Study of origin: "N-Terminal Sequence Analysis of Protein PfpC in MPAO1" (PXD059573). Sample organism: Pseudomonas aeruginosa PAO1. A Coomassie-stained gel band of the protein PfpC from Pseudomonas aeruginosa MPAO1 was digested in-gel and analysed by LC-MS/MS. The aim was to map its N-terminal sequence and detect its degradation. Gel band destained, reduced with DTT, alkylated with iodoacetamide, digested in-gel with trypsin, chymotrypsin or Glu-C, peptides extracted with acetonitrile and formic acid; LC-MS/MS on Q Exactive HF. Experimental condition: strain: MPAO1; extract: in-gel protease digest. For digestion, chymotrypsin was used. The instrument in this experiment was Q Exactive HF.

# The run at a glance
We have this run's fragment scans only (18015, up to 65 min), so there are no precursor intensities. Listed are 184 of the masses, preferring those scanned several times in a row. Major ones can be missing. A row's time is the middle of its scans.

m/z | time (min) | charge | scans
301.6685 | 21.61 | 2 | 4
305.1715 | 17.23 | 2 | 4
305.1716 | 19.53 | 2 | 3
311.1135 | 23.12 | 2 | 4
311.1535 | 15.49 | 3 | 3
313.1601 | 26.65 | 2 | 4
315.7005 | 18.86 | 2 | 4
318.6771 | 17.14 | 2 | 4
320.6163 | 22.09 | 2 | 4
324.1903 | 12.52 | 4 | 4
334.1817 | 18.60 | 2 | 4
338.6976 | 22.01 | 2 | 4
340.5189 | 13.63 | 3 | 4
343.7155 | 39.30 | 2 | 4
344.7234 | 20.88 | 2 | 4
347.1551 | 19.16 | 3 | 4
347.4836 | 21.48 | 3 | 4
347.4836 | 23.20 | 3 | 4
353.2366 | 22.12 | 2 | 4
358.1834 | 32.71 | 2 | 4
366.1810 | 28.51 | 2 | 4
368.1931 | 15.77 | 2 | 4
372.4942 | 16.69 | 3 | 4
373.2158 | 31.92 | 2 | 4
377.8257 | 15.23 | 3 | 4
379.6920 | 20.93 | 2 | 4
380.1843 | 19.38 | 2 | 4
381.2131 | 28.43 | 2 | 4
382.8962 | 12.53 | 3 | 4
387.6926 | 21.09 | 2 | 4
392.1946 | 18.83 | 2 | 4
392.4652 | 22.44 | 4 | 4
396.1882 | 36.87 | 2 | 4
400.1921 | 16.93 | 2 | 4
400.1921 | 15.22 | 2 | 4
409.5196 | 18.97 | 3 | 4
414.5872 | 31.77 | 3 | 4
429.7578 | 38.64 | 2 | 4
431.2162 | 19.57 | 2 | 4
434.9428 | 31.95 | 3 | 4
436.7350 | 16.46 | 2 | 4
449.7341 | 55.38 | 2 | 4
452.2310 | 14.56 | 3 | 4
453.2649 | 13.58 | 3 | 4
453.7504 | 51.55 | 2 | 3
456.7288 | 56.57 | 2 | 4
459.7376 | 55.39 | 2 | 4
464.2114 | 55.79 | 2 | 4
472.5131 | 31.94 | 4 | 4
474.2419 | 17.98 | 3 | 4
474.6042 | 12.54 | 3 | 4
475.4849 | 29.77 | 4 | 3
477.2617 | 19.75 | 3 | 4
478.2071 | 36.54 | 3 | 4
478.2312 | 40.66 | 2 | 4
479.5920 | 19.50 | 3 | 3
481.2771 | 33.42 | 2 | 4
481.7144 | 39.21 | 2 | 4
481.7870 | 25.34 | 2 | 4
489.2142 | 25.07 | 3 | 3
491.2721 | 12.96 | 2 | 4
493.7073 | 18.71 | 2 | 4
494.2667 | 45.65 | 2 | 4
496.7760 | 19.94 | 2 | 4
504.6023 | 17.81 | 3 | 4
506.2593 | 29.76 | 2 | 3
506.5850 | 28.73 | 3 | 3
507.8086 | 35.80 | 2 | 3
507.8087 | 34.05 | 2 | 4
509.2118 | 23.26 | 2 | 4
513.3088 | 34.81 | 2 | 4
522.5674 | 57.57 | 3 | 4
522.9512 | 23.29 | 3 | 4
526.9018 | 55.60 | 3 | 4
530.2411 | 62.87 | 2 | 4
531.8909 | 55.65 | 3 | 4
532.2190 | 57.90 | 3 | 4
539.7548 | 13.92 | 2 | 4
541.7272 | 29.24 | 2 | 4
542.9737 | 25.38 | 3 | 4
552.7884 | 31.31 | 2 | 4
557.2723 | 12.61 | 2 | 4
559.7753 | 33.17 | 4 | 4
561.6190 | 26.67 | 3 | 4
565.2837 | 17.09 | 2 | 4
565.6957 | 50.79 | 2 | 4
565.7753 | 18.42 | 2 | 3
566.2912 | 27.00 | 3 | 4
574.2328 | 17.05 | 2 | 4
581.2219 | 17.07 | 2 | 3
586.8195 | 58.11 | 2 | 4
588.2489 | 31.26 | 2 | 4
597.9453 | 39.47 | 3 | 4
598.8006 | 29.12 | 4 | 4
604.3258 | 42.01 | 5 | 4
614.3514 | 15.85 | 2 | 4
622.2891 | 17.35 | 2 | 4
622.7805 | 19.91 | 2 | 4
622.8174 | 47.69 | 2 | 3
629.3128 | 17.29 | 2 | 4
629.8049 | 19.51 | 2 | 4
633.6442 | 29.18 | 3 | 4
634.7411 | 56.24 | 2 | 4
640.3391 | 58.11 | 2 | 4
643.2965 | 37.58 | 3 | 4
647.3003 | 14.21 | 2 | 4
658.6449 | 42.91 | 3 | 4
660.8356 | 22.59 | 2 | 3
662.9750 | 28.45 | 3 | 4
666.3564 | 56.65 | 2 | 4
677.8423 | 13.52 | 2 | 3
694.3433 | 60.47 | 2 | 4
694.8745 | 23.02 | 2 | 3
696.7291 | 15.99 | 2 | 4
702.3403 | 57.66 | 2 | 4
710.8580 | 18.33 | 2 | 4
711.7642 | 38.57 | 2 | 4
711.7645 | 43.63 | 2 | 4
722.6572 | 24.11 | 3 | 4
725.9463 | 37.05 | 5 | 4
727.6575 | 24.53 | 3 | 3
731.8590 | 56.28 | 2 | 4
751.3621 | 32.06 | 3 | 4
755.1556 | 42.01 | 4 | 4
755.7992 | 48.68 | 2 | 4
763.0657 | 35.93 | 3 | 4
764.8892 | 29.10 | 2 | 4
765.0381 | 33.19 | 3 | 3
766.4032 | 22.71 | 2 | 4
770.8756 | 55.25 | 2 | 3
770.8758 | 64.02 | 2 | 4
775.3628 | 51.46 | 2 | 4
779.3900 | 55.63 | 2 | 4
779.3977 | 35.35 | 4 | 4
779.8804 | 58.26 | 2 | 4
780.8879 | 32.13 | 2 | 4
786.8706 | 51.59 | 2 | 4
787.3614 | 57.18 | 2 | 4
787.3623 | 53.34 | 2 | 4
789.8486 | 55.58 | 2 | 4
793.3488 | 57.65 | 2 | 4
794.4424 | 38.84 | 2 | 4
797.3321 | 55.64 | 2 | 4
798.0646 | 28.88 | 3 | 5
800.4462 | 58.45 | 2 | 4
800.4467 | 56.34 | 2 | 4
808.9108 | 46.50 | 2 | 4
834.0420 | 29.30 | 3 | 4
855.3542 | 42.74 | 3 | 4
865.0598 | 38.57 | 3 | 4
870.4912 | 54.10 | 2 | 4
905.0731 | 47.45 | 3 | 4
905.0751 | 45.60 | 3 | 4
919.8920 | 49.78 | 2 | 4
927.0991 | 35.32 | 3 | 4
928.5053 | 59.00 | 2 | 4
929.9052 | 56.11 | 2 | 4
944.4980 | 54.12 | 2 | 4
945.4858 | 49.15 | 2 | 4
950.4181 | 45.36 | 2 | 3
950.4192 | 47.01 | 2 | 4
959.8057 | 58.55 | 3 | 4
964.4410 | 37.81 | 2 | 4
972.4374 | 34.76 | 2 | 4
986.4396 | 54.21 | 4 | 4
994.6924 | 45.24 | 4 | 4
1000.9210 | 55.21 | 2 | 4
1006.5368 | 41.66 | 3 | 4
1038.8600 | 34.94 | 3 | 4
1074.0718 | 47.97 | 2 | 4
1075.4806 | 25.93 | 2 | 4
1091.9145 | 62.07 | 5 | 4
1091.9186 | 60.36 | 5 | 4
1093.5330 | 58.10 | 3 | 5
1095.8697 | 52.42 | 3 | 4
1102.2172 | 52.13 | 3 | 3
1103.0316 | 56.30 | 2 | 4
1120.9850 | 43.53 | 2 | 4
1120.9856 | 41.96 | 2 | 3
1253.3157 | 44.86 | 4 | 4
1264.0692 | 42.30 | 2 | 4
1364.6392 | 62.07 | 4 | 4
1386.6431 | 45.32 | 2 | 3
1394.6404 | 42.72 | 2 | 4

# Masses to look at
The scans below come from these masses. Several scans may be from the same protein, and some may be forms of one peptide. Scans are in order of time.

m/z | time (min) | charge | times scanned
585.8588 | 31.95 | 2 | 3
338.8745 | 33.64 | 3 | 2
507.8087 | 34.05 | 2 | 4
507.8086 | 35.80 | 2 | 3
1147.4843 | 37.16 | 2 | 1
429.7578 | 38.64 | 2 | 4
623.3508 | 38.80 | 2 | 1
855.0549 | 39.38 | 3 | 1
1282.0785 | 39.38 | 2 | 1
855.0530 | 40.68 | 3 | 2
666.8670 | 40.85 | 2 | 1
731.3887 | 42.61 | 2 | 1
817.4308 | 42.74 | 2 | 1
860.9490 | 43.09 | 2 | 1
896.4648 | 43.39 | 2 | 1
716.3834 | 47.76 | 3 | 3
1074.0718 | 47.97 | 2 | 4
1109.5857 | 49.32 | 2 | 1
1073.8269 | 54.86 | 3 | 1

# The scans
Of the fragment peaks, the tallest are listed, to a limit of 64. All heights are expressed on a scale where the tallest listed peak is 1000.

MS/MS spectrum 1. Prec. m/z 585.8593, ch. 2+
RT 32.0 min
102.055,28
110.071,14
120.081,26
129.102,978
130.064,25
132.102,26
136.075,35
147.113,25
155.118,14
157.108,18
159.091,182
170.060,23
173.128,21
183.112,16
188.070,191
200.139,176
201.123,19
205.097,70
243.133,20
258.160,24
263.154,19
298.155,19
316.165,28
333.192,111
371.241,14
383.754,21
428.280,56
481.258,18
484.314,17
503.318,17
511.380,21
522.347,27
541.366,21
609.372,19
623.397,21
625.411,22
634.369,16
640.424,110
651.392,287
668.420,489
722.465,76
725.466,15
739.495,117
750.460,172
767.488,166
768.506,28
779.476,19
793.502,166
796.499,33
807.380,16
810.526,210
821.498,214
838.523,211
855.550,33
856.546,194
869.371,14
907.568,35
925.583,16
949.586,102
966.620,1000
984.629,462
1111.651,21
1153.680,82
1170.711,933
Annotated peaks: 966.620 -> b8 | 1170.711 -> precursor | 668.420 -> b5 | 651.392 -> b5-NH3 | 821.498 -> b7-NH3 | 838.523 -> b7 | 810.526 -> a7 | 159.091 -> imm(W) | 200.139 -> internal AK | 750.460 -> b6-NH3 | 767.488 -> b6 | 739.495 -> a6 | 333.192 -> y2 | 640.424 -> a5 | 949.586 -> b8-NH3 | 205.097 -> y1 | 316.165 -> y2-NH3 | 102.055 -> imm(E) | 522.347 -> b4-NH3 | 243.133 -> internal IE
Proposed peptide: RRLIEVAKW
Confidence: confident
From: Putative 2C-like protein phosphatase (PA4673.14, C6JW52)

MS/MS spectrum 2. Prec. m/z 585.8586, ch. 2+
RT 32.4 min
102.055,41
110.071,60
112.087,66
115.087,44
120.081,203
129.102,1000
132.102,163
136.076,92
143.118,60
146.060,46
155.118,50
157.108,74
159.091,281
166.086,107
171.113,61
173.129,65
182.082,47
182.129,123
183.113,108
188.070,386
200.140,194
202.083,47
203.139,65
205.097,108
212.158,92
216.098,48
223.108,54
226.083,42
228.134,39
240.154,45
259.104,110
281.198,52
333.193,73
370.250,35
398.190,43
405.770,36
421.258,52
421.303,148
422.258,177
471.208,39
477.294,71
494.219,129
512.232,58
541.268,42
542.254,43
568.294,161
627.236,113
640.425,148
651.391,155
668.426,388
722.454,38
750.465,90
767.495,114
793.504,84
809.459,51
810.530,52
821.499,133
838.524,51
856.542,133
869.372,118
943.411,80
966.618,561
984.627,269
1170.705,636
The same precursor as scan 1 and at about the same time. Shared peaks include scan 1's b5, b6, b7, b8, y1 and y2.
Annotated peaks: 1170.705 -> precursor | 966.618 -> b8 | 668.426 -> b5 | 159.091 -> imm(W) | 651.391 -> b5-NH3 | 640.425 -> a5 | 821.499 -> b7-NH3 | 767.495 -> b6 | 205.097 -> y1 | 750.465 -> b6-NH3 | 333.193 -> y2 | 112.087 -> imm(R-NH3) | 810.530 -> a7 | 838.524 -> b7 | 102.055 -> imm(E)
Proposed peptide: RRLIEVAKW
Confidence: confident
From: Putative 2C-like protein phosphatase (PA4673.14, C6JW52)

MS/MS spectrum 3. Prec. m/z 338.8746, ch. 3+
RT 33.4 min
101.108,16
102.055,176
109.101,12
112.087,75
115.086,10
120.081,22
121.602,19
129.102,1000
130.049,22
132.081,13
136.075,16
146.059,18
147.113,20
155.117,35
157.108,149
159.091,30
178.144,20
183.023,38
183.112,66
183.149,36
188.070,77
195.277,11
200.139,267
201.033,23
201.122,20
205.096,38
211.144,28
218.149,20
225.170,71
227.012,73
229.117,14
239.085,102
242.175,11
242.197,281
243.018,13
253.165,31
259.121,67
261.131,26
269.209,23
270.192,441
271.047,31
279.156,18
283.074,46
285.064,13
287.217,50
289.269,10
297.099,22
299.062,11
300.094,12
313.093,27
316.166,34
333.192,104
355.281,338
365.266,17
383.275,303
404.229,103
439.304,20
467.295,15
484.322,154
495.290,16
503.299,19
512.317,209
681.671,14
Against scan 2, the neutral mass is about 156.10 Da lighter. Recurring here: that scan's y1 and y2. Shifted by that mass: that scan's b5 to 512.317 (b4 here).
Annotated peaks: 270.192 -> b2 | 355.281 -> a3 | 383.275 -> b3 | 242.197 -> a2 | 512.317 -> b4 | 102.055 -> imm(E) | 484.322 -> a4 | 333.192 -> y2 | 404.229 -> y3 | 112.087 -> imm(R-NH3) | 205.096 -> y1 | 316.166 -> y2-NH3 | 253.165 -> b2-NH3 | 159.091 -> imm(W) | 503.299 -> y4 | 365.266 -> b3-H2O | 495.290 -> b4-NH3 | 101.108 -> imm(K)
Proposed peptide: RLIEVAKW
Confidence: confident
From: Putative 2C-like protein phosphatase (PA4673.14, C6JW52)

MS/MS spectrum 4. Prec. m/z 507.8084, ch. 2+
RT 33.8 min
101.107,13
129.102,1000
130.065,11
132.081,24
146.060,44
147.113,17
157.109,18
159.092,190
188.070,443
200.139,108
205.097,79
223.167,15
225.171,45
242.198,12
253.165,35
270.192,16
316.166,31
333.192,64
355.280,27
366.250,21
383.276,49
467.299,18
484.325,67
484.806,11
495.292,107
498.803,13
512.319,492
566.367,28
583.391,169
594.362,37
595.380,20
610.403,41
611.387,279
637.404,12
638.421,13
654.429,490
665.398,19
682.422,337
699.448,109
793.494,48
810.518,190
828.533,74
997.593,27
Same neutral mass as scan 3, at another charge and at about the same time. Recurring here: scan 3's b2, b3, b4, y1 and y2.
Annotated peaks: 512.319 -> b4 | 654.429 -> a6 | 682.422 -> b6 | 611.387 -> b5 | 810.518 -> b7 | 159.092 -> imm(W) | 583.391 -> a5 | 200.139 -> internal AK | 495.292 -> b4-NH3 | 205.097 -> y1 | 484.325 -> a4 | 333.192 -> y2 | 383.276 -> b3 | 793.494 -> b7-NH3 | 594.362 -> b5-NH3 | 253.165 -> b2-NH3 | 316.166 -> y2-NH3 | 355.280 -> a3 | 366.250 -> b3-NH3 | 665.398 -> b6-NH3 | 270.192 -> b2 | 101.107 -> imm(K) | 498.803 -> precursor-H2O²⁺ | 242.198 -> a2
Proposed peptide: RLIEVAKW
Confidence: confident
From: Putative 2C-like protein phosphatase (PA4673.14, C6JW52)

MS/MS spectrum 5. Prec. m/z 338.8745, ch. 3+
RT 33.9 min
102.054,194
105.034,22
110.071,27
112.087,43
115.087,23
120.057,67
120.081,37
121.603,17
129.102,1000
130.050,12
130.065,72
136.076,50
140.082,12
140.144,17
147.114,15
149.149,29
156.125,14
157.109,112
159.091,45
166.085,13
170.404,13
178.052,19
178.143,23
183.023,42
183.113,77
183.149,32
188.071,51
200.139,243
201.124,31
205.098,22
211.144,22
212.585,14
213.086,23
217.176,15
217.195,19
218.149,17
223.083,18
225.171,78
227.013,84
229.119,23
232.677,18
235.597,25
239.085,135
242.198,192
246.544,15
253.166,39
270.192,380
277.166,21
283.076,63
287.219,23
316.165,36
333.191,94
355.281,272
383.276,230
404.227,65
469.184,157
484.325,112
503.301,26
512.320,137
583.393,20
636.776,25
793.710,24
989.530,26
The same precursor as scan 3 and at about the same time. Shared peaks include scan 3's b2, b3, b4, y1, y2, y3 and y4.
Annotated peaks: 270.192 -> b2 | 355.281 -> a3 | 383.276 -> b3 | 102.054 -> imm(E) | 242.198 -> a2 | 512.320 -> b4 | 484.325 -> a4 | 333.191 -> y2 | 404.227 -> y3 | 159.091 -> imm(W) | 112.087 -> imm(R-NH3) | 253.166 -> b2-NH3 | 316.165 -> y2-NH3 | 503.301 -> y4 | 205.098 -> y1
Proposed peptide: RLIEVAKW
Confidence: confident
From: Putative 2C-like protein phosphatase (PA4673.14, C6JW52)

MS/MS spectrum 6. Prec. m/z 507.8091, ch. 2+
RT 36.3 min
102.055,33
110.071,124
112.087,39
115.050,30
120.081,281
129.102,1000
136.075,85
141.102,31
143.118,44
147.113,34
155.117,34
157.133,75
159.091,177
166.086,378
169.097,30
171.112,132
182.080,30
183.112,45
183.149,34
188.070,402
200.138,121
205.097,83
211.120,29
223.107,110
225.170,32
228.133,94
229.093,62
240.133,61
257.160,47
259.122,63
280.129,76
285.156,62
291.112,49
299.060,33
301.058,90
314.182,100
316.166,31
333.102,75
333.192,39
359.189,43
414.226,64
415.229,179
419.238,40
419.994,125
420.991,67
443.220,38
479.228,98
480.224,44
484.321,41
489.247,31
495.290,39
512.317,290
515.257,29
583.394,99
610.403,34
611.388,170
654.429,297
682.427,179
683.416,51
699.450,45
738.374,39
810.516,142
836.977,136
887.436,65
Same precursor as scan 4, but 2 min later. Recurring here: scan 4's b4, b5, b6, b7, y1 and y2.
Annotated peaks: 654.429 -> a6 | 512.317 -> b4 | 682.427 -> b6 | 159.091 -> imm(W) | 611.388 -> b5 | 810.516 -> b7 | 583.394 -> a5 | 205.097 -> y1 | 484.321 -> a4 | 333.192 -> y2 | 495.290 -> b4-NH3 | 112.087 -> imm(R-NH3) | 102.055 -> imm(E) | 316.166 -> y2-NH3
Proposed peptide: RLIEVAKW
Confidence: confident
From: Putative 2C-like protein phosphatase (PA4673.14, C6JW52)

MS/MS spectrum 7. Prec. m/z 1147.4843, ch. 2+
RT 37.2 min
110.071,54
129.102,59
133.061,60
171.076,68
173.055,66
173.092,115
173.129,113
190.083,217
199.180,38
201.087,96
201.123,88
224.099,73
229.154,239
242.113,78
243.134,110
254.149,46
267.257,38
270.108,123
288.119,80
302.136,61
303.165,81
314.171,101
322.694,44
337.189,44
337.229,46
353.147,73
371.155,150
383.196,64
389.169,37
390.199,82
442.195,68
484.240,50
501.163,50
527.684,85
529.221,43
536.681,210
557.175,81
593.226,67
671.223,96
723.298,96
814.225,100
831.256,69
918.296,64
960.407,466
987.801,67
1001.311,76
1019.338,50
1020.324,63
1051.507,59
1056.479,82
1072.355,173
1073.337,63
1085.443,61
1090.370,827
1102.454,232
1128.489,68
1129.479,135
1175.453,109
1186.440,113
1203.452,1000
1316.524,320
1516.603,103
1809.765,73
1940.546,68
Annotated peaks: 1203.452 -> b11 | 1090.370 -> b10 | 1316.524 -> b12 | 190.083 -> y2 | 1072.355 -> b10-H2O | 270.108 -> internal EAS-H2O | 173.092 -> internal TA | 1186.440 -> b11-NH3 | 173.129 -> internal SI-CO | 243.134 -> internal IE | 1175.453 -> a11 | 1516.603 -> b14 | 314.171 -> internal IEA | 814.225 -> b7-NH3 | 671.223 -> b6 | 723.298 -> b13²⁺ | 201.087 -> internal EA | 201.123 -> internal SI | 390.199 -> y4 | 557.175 -> b5 | 303.165 -> y3 | 288.119 -> internal EAS | 1001.311 -> b9-H2O | 831.256 -> b7 | 593.226 -> b11-H2O²⁺ | 173.055 -> y2-NH3 | 918.296 -> b8 | 1073.337 -> b10-NH3 | 302.136 -> internal TAE | 133.061 -> y1 | 110.071 -> imm(H) | 1019.338 -> b9 | 389.169 -> internal EAST
Proposed peptide: C[Carbamidomethyl]SGHDNC[Carbamidomethyl]STAIIEASTAESIGN
Confidence: confident
From: Putative 2C-like protein phosphatase (PA4673.14, C6JW52)

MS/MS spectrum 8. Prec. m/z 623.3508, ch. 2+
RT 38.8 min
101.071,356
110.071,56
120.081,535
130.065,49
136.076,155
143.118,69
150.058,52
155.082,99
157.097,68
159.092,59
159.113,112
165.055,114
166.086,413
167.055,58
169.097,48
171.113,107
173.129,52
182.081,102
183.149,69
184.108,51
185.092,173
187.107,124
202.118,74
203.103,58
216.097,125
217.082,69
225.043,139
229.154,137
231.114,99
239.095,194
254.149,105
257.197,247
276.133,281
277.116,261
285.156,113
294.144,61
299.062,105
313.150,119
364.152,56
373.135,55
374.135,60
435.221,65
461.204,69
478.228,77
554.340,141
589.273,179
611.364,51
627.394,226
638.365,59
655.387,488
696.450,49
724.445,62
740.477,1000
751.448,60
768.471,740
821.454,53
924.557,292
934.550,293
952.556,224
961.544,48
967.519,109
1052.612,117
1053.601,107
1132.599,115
Annotated peaks: 740.477 -> a7 | 768.471 -> b7 | 120.081 -> imm(F) | 655.387 -> b6 | 166.086 -> y1 | 101.071 -> imm(Q) | 934.550 -> b9-H2O | 924.557 -> a9 | 276.133 -> y2-H2O | 277.116 -> y2-NH3 | 627.394 -> a6 | 952.556 -> b9 | 554.340 -> b5 | 313.150 -> internal PSQ | 1132.599 -> y10 | 285.156 -> b3 | 171.113 -> b2 | 478.228 -> y4 | 143.118 -> a2 | 461.204 -> y4-NH3 | 294.144 -> y2 | 751.448 -> b7-NH3 | 638.365 -> b6-NH3 | 364.152 -> y3-NH3 | 961.544 -> y8
Proposed peptide: IGNIRTLPSQF
Confidence: confident
From: Putative 2C-like protein phosphatase (PA4673.14, C6JW52)

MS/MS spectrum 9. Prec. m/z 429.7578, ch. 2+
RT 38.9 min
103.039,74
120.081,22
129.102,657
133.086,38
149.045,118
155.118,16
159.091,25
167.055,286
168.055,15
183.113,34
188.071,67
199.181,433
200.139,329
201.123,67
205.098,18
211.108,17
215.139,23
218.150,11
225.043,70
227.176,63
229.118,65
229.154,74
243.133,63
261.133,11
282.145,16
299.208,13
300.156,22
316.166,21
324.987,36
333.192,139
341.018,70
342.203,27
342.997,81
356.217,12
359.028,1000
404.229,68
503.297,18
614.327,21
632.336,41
Compared with scan 5, the neutral mass is about 156.10 Da lighter. Shared peaks include scan 5's y1, y2, y3 and y4. Moved by the same mass: that scan's b3 to 227.176 (b2 here), b4 to 356.217 (b3 here).
Annotated peaks: 199.181 -> a2 | 333.192 -> y2 | 404.229 -> y3 | 227.176 -> b2 | 632.336 -> y5 | 342.203 -> internal IEV | 159.091 -> imm(W) | 300.156 -> internal EVA | 316.166 -> y2-NH3 | 614.327 -> y5-H2O | 205.098 -> y1 | 503.297 -> y4 | 282.145 -> internal EVA-H2O | 299.208 -> internal VAK | 356.217 -> b3
Proposed peptide: LIEVAKW
Confidence: probable
From: Putative 2C-like protein phosphatase (PA4673.14, C6JW52)

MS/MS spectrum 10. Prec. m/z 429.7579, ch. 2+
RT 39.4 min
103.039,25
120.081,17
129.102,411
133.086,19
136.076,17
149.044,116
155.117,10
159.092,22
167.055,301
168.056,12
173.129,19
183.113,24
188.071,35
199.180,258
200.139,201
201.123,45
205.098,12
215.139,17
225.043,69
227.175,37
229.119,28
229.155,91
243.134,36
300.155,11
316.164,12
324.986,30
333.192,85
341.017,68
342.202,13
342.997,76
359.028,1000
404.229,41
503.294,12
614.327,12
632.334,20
Same precursor as scan 9. The peaks in common include that scan's b2, y1, y2, y3, y4 and y5.
Annotated peaks: 199.180 -> a2 | 333.192 -> y2 | 404.229 -> y3 | 227.175 -> b2 | 159.092 -> imm(W) | 632.334 -> y5 | 205.098 -> y1 | 503.294 -> y4 | 316.164 -> y2-NH3 | 614.327 -> y5-H2O
Proposed peptide: LIEVAKW
Confidence: probable
From: Putative 2C-like protein phosphatase (PA4673.14, C6JW52)

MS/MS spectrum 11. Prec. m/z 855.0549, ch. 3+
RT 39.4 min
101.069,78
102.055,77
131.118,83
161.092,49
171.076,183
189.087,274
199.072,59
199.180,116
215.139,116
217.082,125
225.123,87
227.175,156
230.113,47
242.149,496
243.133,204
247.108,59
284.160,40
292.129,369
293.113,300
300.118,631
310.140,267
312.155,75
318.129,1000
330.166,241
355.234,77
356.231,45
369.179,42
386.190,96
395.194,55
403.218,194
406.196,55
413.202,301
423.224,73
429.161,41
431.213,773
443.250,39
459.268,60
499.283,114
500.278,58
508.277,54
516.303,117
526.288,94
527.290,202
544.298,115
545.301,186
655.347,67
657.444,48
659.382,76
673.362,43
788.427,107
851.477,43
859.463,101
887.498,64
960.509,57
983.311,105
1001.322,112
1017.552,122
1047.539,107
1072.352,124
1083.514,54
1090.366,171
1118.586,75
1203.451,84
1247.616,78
Against scan 7, the neutral mass is about 269.19 Da heavier. Recurring here: that scan's b10 and b11. Moved by the same mass: that scan's y2 to 459.268 (y4 here), y4 to 659.382 (y6 here).
Annotated peaks: 1090.366 -> b10 | 1072.352 -> b10-H2O | 1001.322 -> b9-H2O | 788.427 -> y7 | 1047.539 -> y10 | 859.463 -> y8 | 1203.451 -> b11 | 1247.616 -> y12 | 102.055 -> imm(E) | 659.382 -> y6 | 1118.586 -> y11 | 459.268 -> y4 | 960.509 -> y9
Proposed peptide: C[Carbamidomethyl]SGHDNC[Carbamidomethyl]STAIIEASTAESIGNIR
Confidence: probable
From: Putative 2C-like protein phosphatase (PA4673.14, C6JW52)

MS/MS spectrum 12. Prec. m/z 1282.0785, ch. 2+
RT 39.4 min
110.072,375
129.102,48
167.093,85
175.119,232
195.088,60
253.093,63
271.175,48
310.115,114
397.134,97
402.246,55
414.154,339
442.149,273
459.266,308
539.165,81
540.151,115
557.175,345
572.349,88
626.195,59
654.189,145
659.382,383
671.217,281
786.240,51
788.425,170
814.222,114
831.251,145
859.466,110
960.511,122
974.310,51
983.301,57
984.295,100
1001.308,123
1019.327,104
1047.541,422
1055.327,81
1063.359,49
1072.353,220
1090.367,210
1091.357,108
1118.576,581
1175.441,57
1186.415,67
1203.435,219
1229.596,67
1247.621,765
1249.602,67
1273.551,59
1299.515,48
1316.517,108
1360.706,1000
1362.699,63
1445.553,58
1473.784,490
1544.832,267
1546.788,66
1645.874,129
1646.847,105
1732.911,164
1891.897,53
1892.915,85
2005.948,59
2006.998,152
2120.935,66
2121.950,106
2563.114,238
The same neutral mass as scan 11, at another charge and at about the same time. Recurring here: scan 11's y4, y6, y7, y8, y9, y10, y11 and y12.
Annotated peaks: 1360.706 -> y13 | 1247.621 -> y12 | 1118.576 -> y11 | 1473.784 -> y14 | 1047.541 -> y10 | 659.382 -> y6 | 110.072 -> imm(H) | 557.175 -> b5 | 414.154 -> a4 | 459.266 -> y4 | 671.217 -> b6 | 442.149 -> b4 | 1544.832 -> y15 | 175.119 -> y1 | 1072.353 -> b10-H2O | 1203.435 -> b11 | 1090.367 -> b10 | 788.425 -> y7 | 1732.911 -> y17 | 2006.998 -> y19 | 831.251 -> b7 | 654.189 -> b6-NH3 | 1645.874 -> y16 | 1001.308 -> b9-H2O | 960.511 -> y9 | 814.222 -> b7-NH3 | 310.115 -> internal GHD | 859.466 -> y8 | 1019.327 -> b9 | 572.349 -> y5 | 167.093 -> internal GH-CO | 1892.915 -> y18 | 539.165 -> b5-H2O | 1229.596 -> y12-H2O | 1186.415 -> b11-NH3 | 253.093 -> internal HD | 195.088 -> internal GH | 1273.551 -> precursor-NH3²⁺ | 402.246 -> y3 | 271.175 -> y2-NH3 | 1299.515 -> b12-NH3
Proposed peptide: C[Carbamidomethyl]SGHDNC[Carbamidomethyl]STAIIEASTAESIGNIR
Confidence: confident
From: Putative 2C-like protein phosphatase (PA4673.14, C6JW52)

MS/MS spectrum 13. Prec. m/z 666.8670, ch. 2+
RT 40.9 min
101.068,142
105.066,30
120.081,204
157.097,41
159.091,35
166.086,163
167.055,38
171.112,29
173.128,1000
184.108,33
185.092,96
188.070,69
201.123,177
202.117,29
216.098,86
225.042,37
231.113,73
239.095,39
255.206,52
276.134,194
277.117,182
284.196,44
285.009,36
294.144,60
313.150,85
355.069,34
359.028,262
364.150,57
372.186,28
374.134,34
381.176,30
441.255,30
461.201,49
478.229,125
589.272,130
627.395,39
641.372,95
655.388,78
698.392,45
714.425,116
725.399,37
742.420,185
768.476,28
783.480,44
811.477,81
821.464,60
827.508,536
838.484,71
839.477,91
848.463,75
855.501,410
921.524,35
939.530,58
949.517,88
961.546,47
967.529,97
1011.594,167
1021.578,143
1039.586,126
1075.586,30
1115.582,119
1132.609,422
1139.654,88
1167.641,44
Against scan 8, the neutral mass is about 87.03 Da heavier. Recurring here: that scan's y1, y2, y4, y8 and y10. Shifted by that mass: that scan's b3 to 372.186 (b4 here), b5 to 641.372 (b6 here), b6 to 742.420 (b7 here), b7 to 855.501 (b8 here), b9 to 1039.586 (b10 here).
Annotated peaks: 173.128 -> a2 | 827.508 -> a8 | 1132.609 -> y10 | 855.501 -> b8 | 120.081 -> imm(F) | 276.134 -> y2-H2O | 742.420 -> b7 | 277.117 -> y2-NH3 | 201.123 -> b2 | 1011.594 -> a10 | 166.086 -> y1 | 1021.578 -> b10-H2O | 1039.586 -> b10 | 478.229 -> y4 | 1115.582 -> y10-NH3 | 714.425 -> a7 | 185.092 -> internal PS | 641.372 -> b6 | 1139.654 -> a11 | 216.098 -> internal SQ | 313.150 -> internal PSQ | 848.463 -> y7 | 838.484 -> b8-NH3 | 294.144 -> y2 | 364.150 -> y3-NH3 | 461.201 -> y4-NH3 | 961.546 -> y8 | 1167.641 -> b11 | 157.097 -> internal PS-CO | 725.399 -> b7-NH3 | 381.176 -> y3 | 1075.586 -> y9 | 441.255 -> internal GNIR | 171.112 -> internal IG | 372.186 -> b4
Proposed peptide: SIGNIRTLPSQF
Confidence: confident
From: Putative 2C-like protein phosphatase (PA4673.14, C6JW52)

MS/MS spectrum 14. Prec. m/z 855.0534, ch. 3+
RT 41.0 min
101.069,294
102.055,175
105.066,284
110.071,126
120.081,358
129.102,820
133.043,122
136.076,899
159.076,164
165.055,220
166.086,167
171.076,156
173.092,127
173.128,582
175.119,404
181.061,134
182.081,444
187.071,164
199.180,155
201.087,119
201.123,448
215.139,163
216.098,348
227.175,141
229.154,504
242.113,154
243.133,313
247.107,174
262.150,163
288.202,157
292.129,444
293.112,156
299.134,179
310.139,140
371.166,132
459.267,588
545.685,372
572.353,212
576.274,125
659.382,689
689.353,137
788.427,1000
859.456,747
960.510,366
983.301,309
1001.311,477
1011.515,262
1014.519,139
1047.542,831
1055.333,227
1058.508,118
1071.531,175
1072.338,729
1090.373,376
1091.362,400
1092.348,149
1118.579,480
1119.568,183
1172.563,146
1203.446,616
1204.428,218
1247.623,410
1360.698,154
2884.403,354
The same neutral mass as scan 12, at another charge, but 2 min later. Recurring here: that scan's y6, y7, y8, y9, y10, y11, y12 and y13.
Annotated peaks: 788.427 -> y7 | 1047.542 -> y10 | 859.456 -> y8 | 659.382 -> y6 | 1203.446 -> b11 | 459.267 -> y4 | 173.128 -> internal SI-CO | 1118.579 -> y11 | 1001.311 -> b9-H2O | 201.123 -> internal SI | 1247.623 -> y12 | 175.119 -> y1 | 1090.373 -> b10 | 545.685 -> b10²⁺ | 960.510 -> y9 | 243.133 -> internal IE | 572.353 -> y5 | 102.055 -> imm(E) | 159.076 -> internal AS | 215.139 -> internal IE-CO | 288.202 -> y2 | 199.180 -> internal II-CO | 1360.698 -> y13 | 227.175 -> internal II | 173.092 -> internal TA | 110.071 -> imm(H) | 133.043 -> a1 | 201.087 -> internal EA
Proposed peptide: C[Carbamidomethyl]SGHDNC[Carbamidomethyl]STAIIEASTAESIGNIR
Confidence: confident
From: Putative 2C-like protein phosphatase (PA4673.14, C6JW52)

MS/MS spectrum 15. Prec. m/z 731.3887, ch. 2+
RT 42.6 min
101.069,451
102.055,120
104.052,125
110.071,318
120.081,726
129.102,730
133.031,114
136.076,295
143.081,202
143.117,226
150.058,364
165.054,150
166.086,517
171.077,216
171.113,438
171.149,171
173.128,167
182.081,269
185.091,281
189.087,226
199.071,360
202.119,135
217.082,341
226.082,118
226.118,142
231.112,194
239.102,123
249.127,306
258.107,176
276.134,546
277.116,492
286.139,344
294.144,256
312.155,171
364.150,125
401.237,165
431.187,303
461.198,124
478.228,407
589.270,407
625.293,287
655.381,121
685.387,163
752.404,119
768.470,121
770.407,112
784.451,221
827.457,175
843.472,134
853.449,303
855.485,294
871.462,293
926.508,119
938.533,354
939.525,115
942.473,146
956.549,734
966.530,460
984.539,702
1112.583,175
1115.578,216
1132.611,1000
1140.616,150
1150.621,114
Against scan 13, the neutral mass is about 129.04 Da heavier. The peaks in common include scan 13's y1, y2, y4 and y10. Moved by the same mass: that scan's b6 to 770.407 (b7 here), b7 to 871.462 (b8 here), b8 to 984.539 (b9 here).
Annotated peaks: 1132.611 -> y10 | 956.549 -> a9 | 120.081 -> imm(F) | 984.539 -> b9 | 276.134 -> y2-H2O | 166.086 -> y1 | 277.116 -> y2-NH3 | 966.530 -> b9-H2O | 478.228 -> y4 | 199.071 -> b2-H2O | 217.082 -> b2 | 853.449 -> b8-H2O | 871.462 -> b8 | 294.144 -> y2 | 189.087 -> a2 | 1115.578 -> y10-NH3 | 312.155 -> b3-H2O | 843.472 -> a8 | 364.150 -> y3-NH3 | 461.198 -> y4-NH3 | 102.055 -> a1 | 752.404 -> b7-H2O | 1150.621 -> b11-H2O | 770.407 -> b7
Proposed peptide: ESIGNIRTLPSQF
Confidence: confident
From: Putative 2C-like protein phosphatase (PA4673.14, C6JW52)

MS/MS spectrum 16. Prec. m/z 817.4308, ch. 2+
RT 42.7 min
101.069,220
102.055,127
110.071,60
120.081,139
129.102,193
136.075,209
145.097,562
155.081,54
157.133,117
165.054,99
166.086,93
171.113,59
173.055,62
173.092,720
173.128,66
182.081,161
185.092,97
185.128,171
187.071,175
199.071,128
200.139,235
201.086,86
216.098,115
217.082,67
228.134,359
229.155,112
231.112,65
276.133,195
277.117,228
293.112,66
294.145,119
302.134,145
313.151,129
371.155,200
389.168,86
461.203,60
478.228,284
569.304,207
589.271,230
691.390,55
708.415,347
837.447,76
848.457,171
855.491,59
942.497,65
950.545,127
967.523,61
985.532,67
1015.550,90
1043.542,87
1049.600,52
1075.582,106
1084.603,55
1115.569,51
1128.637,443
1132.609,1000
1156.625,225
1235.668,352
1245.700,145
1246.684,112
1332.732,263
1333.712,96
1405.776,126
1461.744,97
Relative to scan 15, this peptide measures about 172.08 Da heavier. The peaks in common include that scan's y1, y2, y4 and y10. Shifted by that mass: scan 15's b2 to 389.168 (b4 here), b7 to 942.497 (b9 here), b8 to 1043.542 (b10 here), b9 to 1156.625 (b11 here).
Annotated peaks: 1132.609 -> y10 | 173.092 -> b2 | 145.097 -> a2 | 1128.637 -> a11 | 228.134 -> internal NI | 1235.668 -> b12-H2O | 478.228 -> y4 | 1332.732 -> y12 | 200.139 -> internal NI-CO | 277.117 -> y2-NH3 | 1156.625 -> b11 | 371.155 -> b4-H2O | 276.133 -> y2-H2O | 848.457 -> y7 | 1245.700 -> y11 | 302.134 -> b3 | 120.081 -> imm(F) | 313.151 -> internal PSQ | 199.071 -> internal ES-H2O | 102.055 -> imm(E) | 294.145 -> y2 | 216.098 -> internal SQ | 1075.582 -> y9 | 185.092 -> internal PS | 1461.744 -> y13 | 166.086 -> y1 | 1015.550 -> a10 | 1043.542 -> b10 | 389.168 -> b4 | 201.086 -> internal AE | 217.082 -> internal ES | 942.497 -> b9 | 461.203 -> y4-NH3 | 171.113 -> internal IG | 155.081 -> b2-H2O | 1115.569 -> y10-NH3
Proposed peptide: TAESIGNIRTLPSQF
Confidence: confident
From: Putative 2C-like protein phosphatase (PA4673.14, C6JW52)

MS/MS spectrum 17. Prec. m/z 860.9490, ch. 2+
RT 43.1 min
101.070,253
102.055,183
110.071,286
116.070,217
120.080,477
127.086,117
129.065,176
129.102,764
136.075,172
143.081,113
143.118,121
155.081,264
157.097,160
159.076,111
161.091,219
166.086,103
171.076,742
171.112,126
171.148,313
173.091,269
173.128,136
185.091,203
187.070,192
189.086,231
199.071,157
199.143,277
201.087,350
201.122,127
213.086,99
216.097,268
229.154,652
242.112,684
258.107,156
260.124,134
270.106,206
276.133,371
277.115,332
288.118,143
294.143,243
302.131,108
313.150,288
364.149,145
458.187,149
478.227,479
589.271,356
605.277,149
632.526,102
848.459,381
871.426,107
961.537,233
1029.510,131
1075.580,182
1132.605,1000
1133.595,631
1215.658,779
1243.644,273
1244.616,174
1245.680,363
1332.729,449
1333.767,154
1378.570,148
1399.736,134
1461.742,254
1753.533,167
Relative to scan 16, this peptide measures about 87.04 Da heavier. Recurring here: scan 16's y2, y4, y7, y9, y10, y11, y12 and y13. Shifted by that mass: scan 16's b2 to 260.124 (b3 here), b9 to 1029.510 (b10 here), b11 to 1243.644 (b12 here).
Annotated peaks: 1132.605 -> y10 | 1215.658 -> a12 | 171.076 -> b2-H2O | 242.112 -> b3-H2O | 478.227 -> y4 | 120.080 -> imm(F) | 1332.729 -> y12 | 848.459 -> y7 | 276.133 -> y2-H2O | 1245.680 -> y11 | 589.271 -> b6 | 201.087 -> internal AE | 277.115 -> y2-NH3 | 313.150 -> internal PSQ | 1243.644 -> b12 | 173.091 -> internal TA | 216.097 -> internal SQ | 155.081 -> internal TA-H2O | 1461.742 -> y13 | 101.070 -> imm(Q) | 294.143 -> y2 | 961.537 -> y8 | 189.086 -> b2 | 161.091 -> a2 | 270.106 -> internal AES-H2O | 185.091 -> internal PS | 102.055 -> imm(E) | 1075.580 -> y9 | 157.097 -> internal PS-CO | 458.187 -> b5-H2O | 364.149 -> y3-NH3 | 288.118 -> internal AES | 173.128 -> internal SI-CO | 260.124 -> b3 | 1029.510 -> b10 | 201.122 -> internal SI | 171.112 -> internal IG | 143.118 -> internal IG-CO | 302.131 -> internal TAE | 166.086 -> y1
Proposed peptide: STAESIGNIRTLPSQF
Confidence: confident
From: Putative 2C-like protein phosphatase (PA4673.14, C6JW52)

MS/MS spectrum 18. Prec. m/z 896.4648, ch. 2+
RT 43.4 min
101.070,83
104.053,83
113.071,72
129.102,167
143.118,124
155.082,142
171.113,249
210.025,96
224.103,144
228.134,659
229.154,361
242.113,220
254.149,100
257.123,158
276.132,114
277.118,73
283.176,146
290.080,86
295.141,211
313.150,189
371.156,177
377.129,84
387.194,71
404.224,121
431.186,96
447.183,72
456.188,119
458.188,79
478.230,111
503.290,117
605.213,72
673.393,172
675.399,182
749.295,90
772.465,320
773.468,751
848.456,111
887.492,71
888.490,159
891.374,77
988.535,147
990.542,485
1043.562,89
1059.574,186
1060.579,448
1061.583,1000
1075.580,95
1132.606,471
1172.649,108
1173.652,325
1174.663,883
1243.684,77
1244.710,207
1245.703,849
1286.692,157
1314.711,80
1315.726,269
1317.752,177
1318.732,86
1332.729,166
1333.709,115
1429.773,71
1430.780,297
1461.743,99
Compared with scan 17, this peptide measures about 71.03 Da heavier. Recurring here: scan 17's y4, y7, y9, y10, y11, y12 and y13.
Annotated peaks: 1245.703 -> y11 | 1132.606 -> y10 | 1315.726 -> y12-NH3 | 242.113 -> b3-H2O | 313.150 -> b4-H2O | 1332.729 -> y12 | 276.132 -> y2-H2O | 478.230 -> y4 | 848.456 -> y7 | 1461.743 -> y13 | 1075.580 -> y9 | 101.070 -> imm(Q) | 1314.711 -> b13 | 277.118 -> y2-NH3
Proposed peptide: ASTAESIGNIRTLPSQF
Confidence: probable
From: Putative 2C-like protein phosphatase (PA4673.14, C6JW52)

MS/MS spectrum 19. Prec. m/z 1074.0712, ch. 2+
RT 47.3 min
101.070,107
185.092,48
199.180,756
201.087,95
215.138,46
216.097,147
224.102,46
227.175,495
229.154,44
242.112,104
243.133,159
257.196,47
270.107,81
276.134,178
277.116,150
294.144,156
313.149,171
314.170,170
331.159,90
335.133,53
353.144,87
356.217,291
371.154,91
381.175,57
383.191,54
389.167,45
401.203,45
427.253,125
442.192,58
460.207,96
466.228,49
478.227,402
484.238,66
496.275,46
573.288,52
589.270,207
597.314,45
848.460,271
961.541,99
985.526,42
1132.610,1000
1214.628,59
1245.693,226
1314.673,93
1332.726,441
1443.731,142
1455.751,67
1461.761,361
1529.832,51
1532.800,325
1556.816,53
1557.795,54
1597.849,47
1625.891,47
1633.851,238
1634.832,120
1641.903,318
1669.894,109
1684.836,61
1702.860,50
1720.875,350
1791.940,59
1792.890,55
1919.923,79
Relative to scan 18, the neutral mass is about 355.21 Da heavier. Shared peaks include that scan's y4, y7, y10, y11, y12 and y13. Shifted by that mass: that scan's b13 to 1669.894 (b16 here).
Annotated peaks: 1132.610 -> y10 | 199.180 -> a2 | 227.175 -> b2 | 1332.726 -> y12 | 478.227 -> y4 | 1461.761 -> y13 | 1720.875 -> y16 | 1532.800 -> y14 | 1641.903 -> a16 | 356.217 -> b3 | 848.460 -> y7 | 1633.851 -> y15 | 1245.693 -> y11 | 276.134 -> y2-H2O | 313.149 -> internal PSQ | 314.170 -> internal IEA | 243.133 -> internal IE | 294.144 -> y2 | 277.116 -> y2-NH3 | 216.097 -> internal SQ | 427.253 -> b4 | 1669.894 -> b16 | 101.070 -> imm(Q) | 961.541 -> y8 | 201.087 -> internal EA | 331.159 -> internal ASTA | 381.175 -> y3 | 1556.816 -> b15 | 1702.860 -> y16-H2O | 185.092 -> internal PS | 496.275 -> b5-H2O | 215.138 -> internal TL | 401.203 -> internal IEAS | 597.314 -> b6-H2O | 389.167 -> internal EAST
Proposed peptide: IIEASTAESIGNIRTLPSQF
Confidence: confident
From: Putative 2C-like protein phosphatase (PA4673.14, C6JW52)

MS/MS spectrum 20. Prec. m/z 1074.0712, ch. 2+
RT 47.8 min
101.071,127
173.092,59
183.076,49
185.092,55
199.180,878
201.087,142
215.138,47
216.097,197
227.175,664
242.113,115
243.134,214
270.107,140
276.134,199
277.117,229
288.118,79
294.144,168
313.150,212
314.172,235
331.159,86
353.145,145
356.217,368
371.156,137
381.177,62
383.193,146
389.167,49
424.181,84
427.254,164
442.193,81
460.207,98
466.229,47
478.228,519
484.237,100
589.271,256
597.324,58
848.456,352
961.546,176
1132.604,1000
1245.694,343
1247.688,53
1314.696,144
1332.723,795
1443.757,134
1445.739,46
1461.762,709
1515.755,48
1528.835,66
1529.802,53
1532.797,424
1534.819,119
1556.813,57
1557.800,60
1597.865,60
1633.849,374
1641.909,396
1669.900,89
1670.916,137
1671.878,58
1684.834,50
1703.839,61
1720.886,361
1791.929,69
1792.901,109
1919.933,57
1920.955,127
Same precursor as scan 19 and at about the same time. The peaks in common include scan 19's y8, y10, y11, y12, y13, y14, y15 and y16.
Annotated peaks: 1132.604 -> y10 | 199.180 -> a2 | 1332.723 -> y12 | 1461.762 -> y13 | 227.175 -> b2 | 478.228 -> y4 | 1532.797 -> y14 | 1641.909 -> a16 | 1633.849 -> y15 | 356.217 -> b3 | 1720.886 -> y16 | 848.456 -> y7 | 1245.694 -> y11 | 314.172 -> internal IEA | 277.117 -> y2-NH3 | 243.134 -> internal IE | 313.150 -> internal PSQ | 276.134 -> y2-H2O | 216.097 -> internal SQ | 961.546 -> y8 | 294.144 -> y2 | 427.254 -> b4 | 1314.696 -> y12-H2O | 201.087 -> internal EA | 270.107 -> internal EAS-H2O | 1670.916 -> b16 M+1 | 1443.757 -> y13-H2O | 1920.955 -> y18 | 101.071 -> imm(Q) | 1669.900 -> b16 | 331.159 -> internal ASTA | 288.118 -> internal EAS | 1791.929 -> y17 | 1528.835 -> a15 | 381.177 -> y3 | 1703.839 -> y16-NH3 | 173.092 -> internal TA | 597.324 -> b6-H2O | 1556.813 -> b15 | 185.092 -> internal PS | 389.167 -> internal EAST | 183.076 -> internal EA-H2O | 1515.755 -> y14-NH3 | 215.138 -> internal TL
Proposed peptide: IIEASTAESIGNIRTLPSQF
Confidence: confident
From: Putative 2C-like protein phosphatase (PA4673.14, C6JW52)

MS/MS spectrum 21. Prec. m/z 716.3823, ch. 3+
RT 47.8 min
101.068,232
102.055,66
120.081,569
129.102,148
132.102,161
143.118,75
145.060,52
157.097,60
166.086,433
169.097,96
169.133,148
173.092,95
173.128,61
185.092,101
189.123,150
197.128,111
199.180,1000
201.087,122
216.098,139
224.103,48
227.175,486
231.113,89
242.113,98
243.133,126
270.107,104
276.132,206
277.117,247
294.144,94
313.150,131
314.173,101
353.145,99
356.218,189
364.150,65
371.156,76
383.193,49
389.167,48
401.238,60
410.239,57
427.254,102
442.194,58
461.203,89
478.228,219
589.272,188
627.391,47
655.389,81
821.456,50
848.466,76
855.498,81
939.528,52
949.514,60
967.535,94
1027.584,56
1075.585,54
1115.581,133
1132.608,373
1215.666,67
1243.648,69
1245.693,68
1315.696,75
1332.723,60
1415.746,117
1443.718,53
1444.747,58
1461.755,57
The same neutral mass as scan 19, in a different charge state and at about the same time. Recurring here: that scan's b4, y2, y4, y7, y10, y11, y12 and y13.
Annotated peaks: 199.180 -> a2 | 120.081 -> imm(F) | 227.175 -> b2 | 166.086 -> y1 | 1132.608 -> y10 | 277.117 -> y2-NH3 | 478.228 -> y4 | 276.132 -> y2-H2O | 356.218 -> b3 | 216.098 -> internal SQ | 1115.581 -> y10-NH3 | 313.150 -> internal PSQ | 243.133 -> internal IE | 201.087 -> internal EA | 427.254 -> b4 | 185.092 -> internal PS | 314.173 -> internal IEA | 173.092 -> internal TA | 294.144 -> y2 | 461.203 -> y4-NH3 | 848.466 -> y7 | 1315.696 -> y12-NH3 | 1245.693 -> y11 | 102.055 -> imm(E) | 364.150 -> y3-NH3 | 157.097 -> internal PS-CO | 1332.723 -> y12 | 1444.747 -> y13-NH3 | 1461.755 -> y13 | 1075.585 -> y9 | 389.167 -> internal EAST
Proposed peptide: IIEASTAESIGNIRTLPSQF
Confidence: confident
From: Putative 2C-like protein phosphatase (PA4673.14, C6JW52)

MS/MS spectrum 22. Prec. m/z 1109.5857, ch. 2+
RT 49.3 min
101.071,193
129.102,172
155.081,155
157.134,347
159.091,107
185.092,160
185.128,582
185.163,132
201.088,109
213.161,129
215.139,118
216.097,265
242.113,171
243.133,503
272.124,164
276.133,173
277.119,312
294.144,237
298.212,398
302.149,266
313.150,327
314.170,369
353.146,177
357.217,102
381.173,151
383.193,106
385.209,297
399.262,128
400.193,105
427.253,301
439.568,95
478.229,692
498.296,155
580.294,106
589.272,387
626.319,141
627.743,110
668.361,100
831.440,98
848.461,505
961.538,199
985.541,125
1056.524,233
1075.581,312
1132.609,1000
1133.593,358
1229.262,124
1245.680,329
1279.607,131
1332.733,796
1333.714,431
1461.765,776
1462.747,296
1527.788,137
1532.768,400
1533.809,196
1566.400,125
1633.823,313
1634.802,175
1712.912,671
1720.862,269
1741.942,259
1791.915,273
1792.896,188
Compared with scan 19, the neutral mass is about 71.03 Da heavier. The peaks in common include scan 19's y4, y7, y8, y10, y11, y12, y13 and y16. Moved by the same mass: scan 19's b2 to 298.212 (b3 here), b3 to 427.253 (b4 here).
Annotated peaks: 1132.609 -> y10 | 1332.733 -> y12 | 1461.765 -> y13 | 478.229 -> y4 | 185.128 -> b2 | 848.461 -> y7 | 243.133 -> internal IE | 298.212 -> b3 | 314.170 -> internal IEA | 157.134 -> a2 | 1245.680 -> y11 | 313.150 -> internal PSQ | 1075.581 -> y9 | 277.119 -> y2-NH3 | 427.253 -> b4 | 1791.915 -> y17 | 1720.862 -> y16 | 216.097 -> internal SQ | 294.144 -> y2 | 961.538 -> y8 | 101.071 -> imm(Q) | 276.133 -> y2-H2O | 185.092 -> internal PS | 498.296 -> b5 | 381.173 -> y3 | 399.262 -> a4 | 215.139 -> internal TL | 201.088 -> internal EA | 668.361 -> b7-H2O | 831.440 -> y7-NH3
Proposed peptide: AIIEASTAESIGNIRTLPSQF
Confidence: confident
From: Putative 2C-like protein phosphatase (PA4673.14, C6JW52)

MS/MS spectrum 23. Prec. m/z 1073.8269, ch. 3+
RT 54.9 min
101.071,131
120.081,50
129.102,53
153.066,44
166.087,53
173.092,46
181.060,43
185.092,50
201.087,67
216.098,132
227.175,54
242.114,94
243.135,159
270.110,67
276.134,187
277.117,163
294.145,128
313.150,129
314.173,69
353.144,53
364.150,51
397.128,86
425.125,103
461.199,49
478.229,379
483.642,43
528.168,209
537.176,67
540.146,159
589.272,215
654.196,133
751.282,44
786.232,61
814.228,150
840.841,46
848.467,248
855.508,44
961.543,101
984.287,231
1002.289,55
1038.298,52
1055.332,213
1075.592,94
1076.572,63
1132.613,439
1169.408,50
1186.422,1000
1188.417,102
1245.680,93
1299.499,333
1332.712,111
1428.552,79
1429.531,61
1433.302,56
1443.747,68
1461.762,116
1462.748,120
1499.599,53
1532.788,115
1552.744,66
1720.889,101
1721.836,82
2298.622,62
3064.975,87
Against scan 22, this peptide measures about 1001.30 Da heavier. The peaks in common include scan 22's y7, y8, y9, y10, y11, y12, y13 and y16. Shifted by that mass: that scan's b2 to 1186.422 (b11 here), b3 to 1299.499 (b12 here), b4 to 1428.552 (b13 here), b5 to 1499.599 (b14 here).
Annotated peaks: 1186.422 -> b11 | 1132.613 -> y10 | 478.229 -> y4 | 1299.499 -> b12 | 848.467 -> y7 | 984.287 -> b9-H2O | 1055.332 -> b10-H2O | 528.168 -> b10-H2O²⁺ | 276.134 -> y2-H2O | 277.117 -> y2-NH3 | 243.135 -> internal IE | 540.146 -> b5 | 814.228 -> b7 | 654.196 -> b6 | 216.098 -> internal SQ | 101.071 -> imm(Q) | 313.150 -> internal PSQ | 294.145 -> y2 | 1461.762 -> y13 | 1532.788 -> y14 | 1332.712 -> y12 | 425.125 -> b4 | 961.543 -> y8 | 1720.889 -> y16 | 1075.592 -> y9 | 1245.680 -> y11 | 397.128 -> a4 | 1428.552 -> b13 | 314.173 -> internal IEA | 1443.747 -> y13-H2O | 201.087 -> internal EA | 537.176 -> b10²⁺ | 786.232 -> a7 | 1002.289 -> b9 | 227.175 -> internal II | 166.087 -> y1 | 1499.599 -> b14 | 364.150 -> y3-NH3 | 1169.408 -> b11-NH3 | 185.092 -> internal PS | 120.081 -> imm(F) | 461.199 -> y4-NH3 | 173.092 -> internal TA
Proposed peptide: C[Pyro-carbamidomethyl]SGHDNC[Carbamidomethyl]STAIIEASTAESIGNIRTLPSQF
Confidence: likely
From: Putative 2C-like protein phosphatase (PA4673.14, C6JW52), if the peptide is right

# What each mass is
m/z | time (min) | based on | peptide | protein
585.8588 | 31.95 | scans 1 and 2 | RRLIEVAKW | Putative 2C-like protein phosphatase (C6JW52)
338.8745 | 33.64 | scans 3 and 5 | RLIEVAKW | Putative 2C-like protein phosphatase (C6JW52)
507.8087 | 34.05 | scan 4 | RLIEVAKW | Putative 2C-like protein phosphatase (C6JW52)
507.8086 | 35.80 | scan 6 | RLIEVAKW | Putative 2C-like protein phosphatase (C6JW52)
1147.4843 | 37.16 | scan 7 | C[Carbamidomethyl]SGHDNC[Carbamidomethyl]STAIIEASTAESIGN | Putative 2C-like protein phosphatase (C6JW52)
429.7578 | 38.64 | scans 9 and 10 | LIEVAKW | Putative 2C-like protein phosphatase (C6JW52)
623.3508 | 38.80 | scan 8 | IGNIRTLPSQF | Putative 2C-like protein phosphatase (C6JW52)
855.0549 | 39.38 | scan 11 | C[Carbamidomethyl]SGHDNC[Carbamidomethyl]STAIIEASTAESIGNIR | Putative 2C-like protein phosphatase (C6JW52)
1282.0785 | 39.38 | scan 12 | C[Carbamidomethyl]SGHDNC[Carbamidomethyl]STAIIEASTAESIGNIR | Putative 2C-like protein phosphatase (C6JW52)
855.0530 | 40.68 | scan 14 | C[Carbamidomethyl]SGHDNC[Carbamidomethyl]STAIIEASTAESIGNIR | Putative 2C-like protein phosphatase (C6JW52)
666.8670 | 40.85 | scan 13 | SIGNIRTLPSQF | Putative 2C-like protein phosphatase (C6JW52)
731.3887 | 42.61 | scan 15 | ESIGNIRTLPSQF | Putative 2C-like protein phosphatase (C6JW52)
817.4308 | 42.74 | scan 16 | TAESIGNIRTLPSQF | Putative 2C-like protein phosphatase (C6JW52)
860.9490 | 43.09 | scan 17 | STAESIGNIRTLPSQF | Putative 2C-like protein phosphatase (C6JW52)
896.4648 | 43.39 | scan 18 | ASTAESIGNIRTLPSQF | Putative 2C-like protein phosphatase (C6JW52)
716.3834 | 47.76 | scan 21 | IIEASTAESIGNIRTLPSQF | Putative 2C-like protein phosphatase (C6JW52)
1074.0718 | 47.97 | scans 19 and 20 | IIEASTAESIGNIRTLPSQF | Putative 2C-like protein phosphatase (C6JW52)
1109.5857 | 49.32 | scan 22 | AIIEASTAESIGNIRTLPSQF | Putative 2C-like protein phosphatase (C6JW52)
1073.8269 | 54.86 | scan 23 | C[Pyro-carbamidomethyl]SGHDNC[Carbamidomethyl]STAIIEASTAESIGNIRTLPSQF (uncertain) | Putative 2C-like protein phosphatase (C6JW52), if the peptide is right

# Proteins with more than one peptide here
- Scans 1, 2, 3, 4, 5, 6, 7, 8, 9, 10, 11, 12, 13, 14, 15, 16, 17, 18, 19, 20, 21 and 22: 13 peptides of Putative 2C-like protein phosphatase (PA4673.14, C6JW52). These scans cover residues 242-280 of its 365 residues. Scan 23 may belong here too.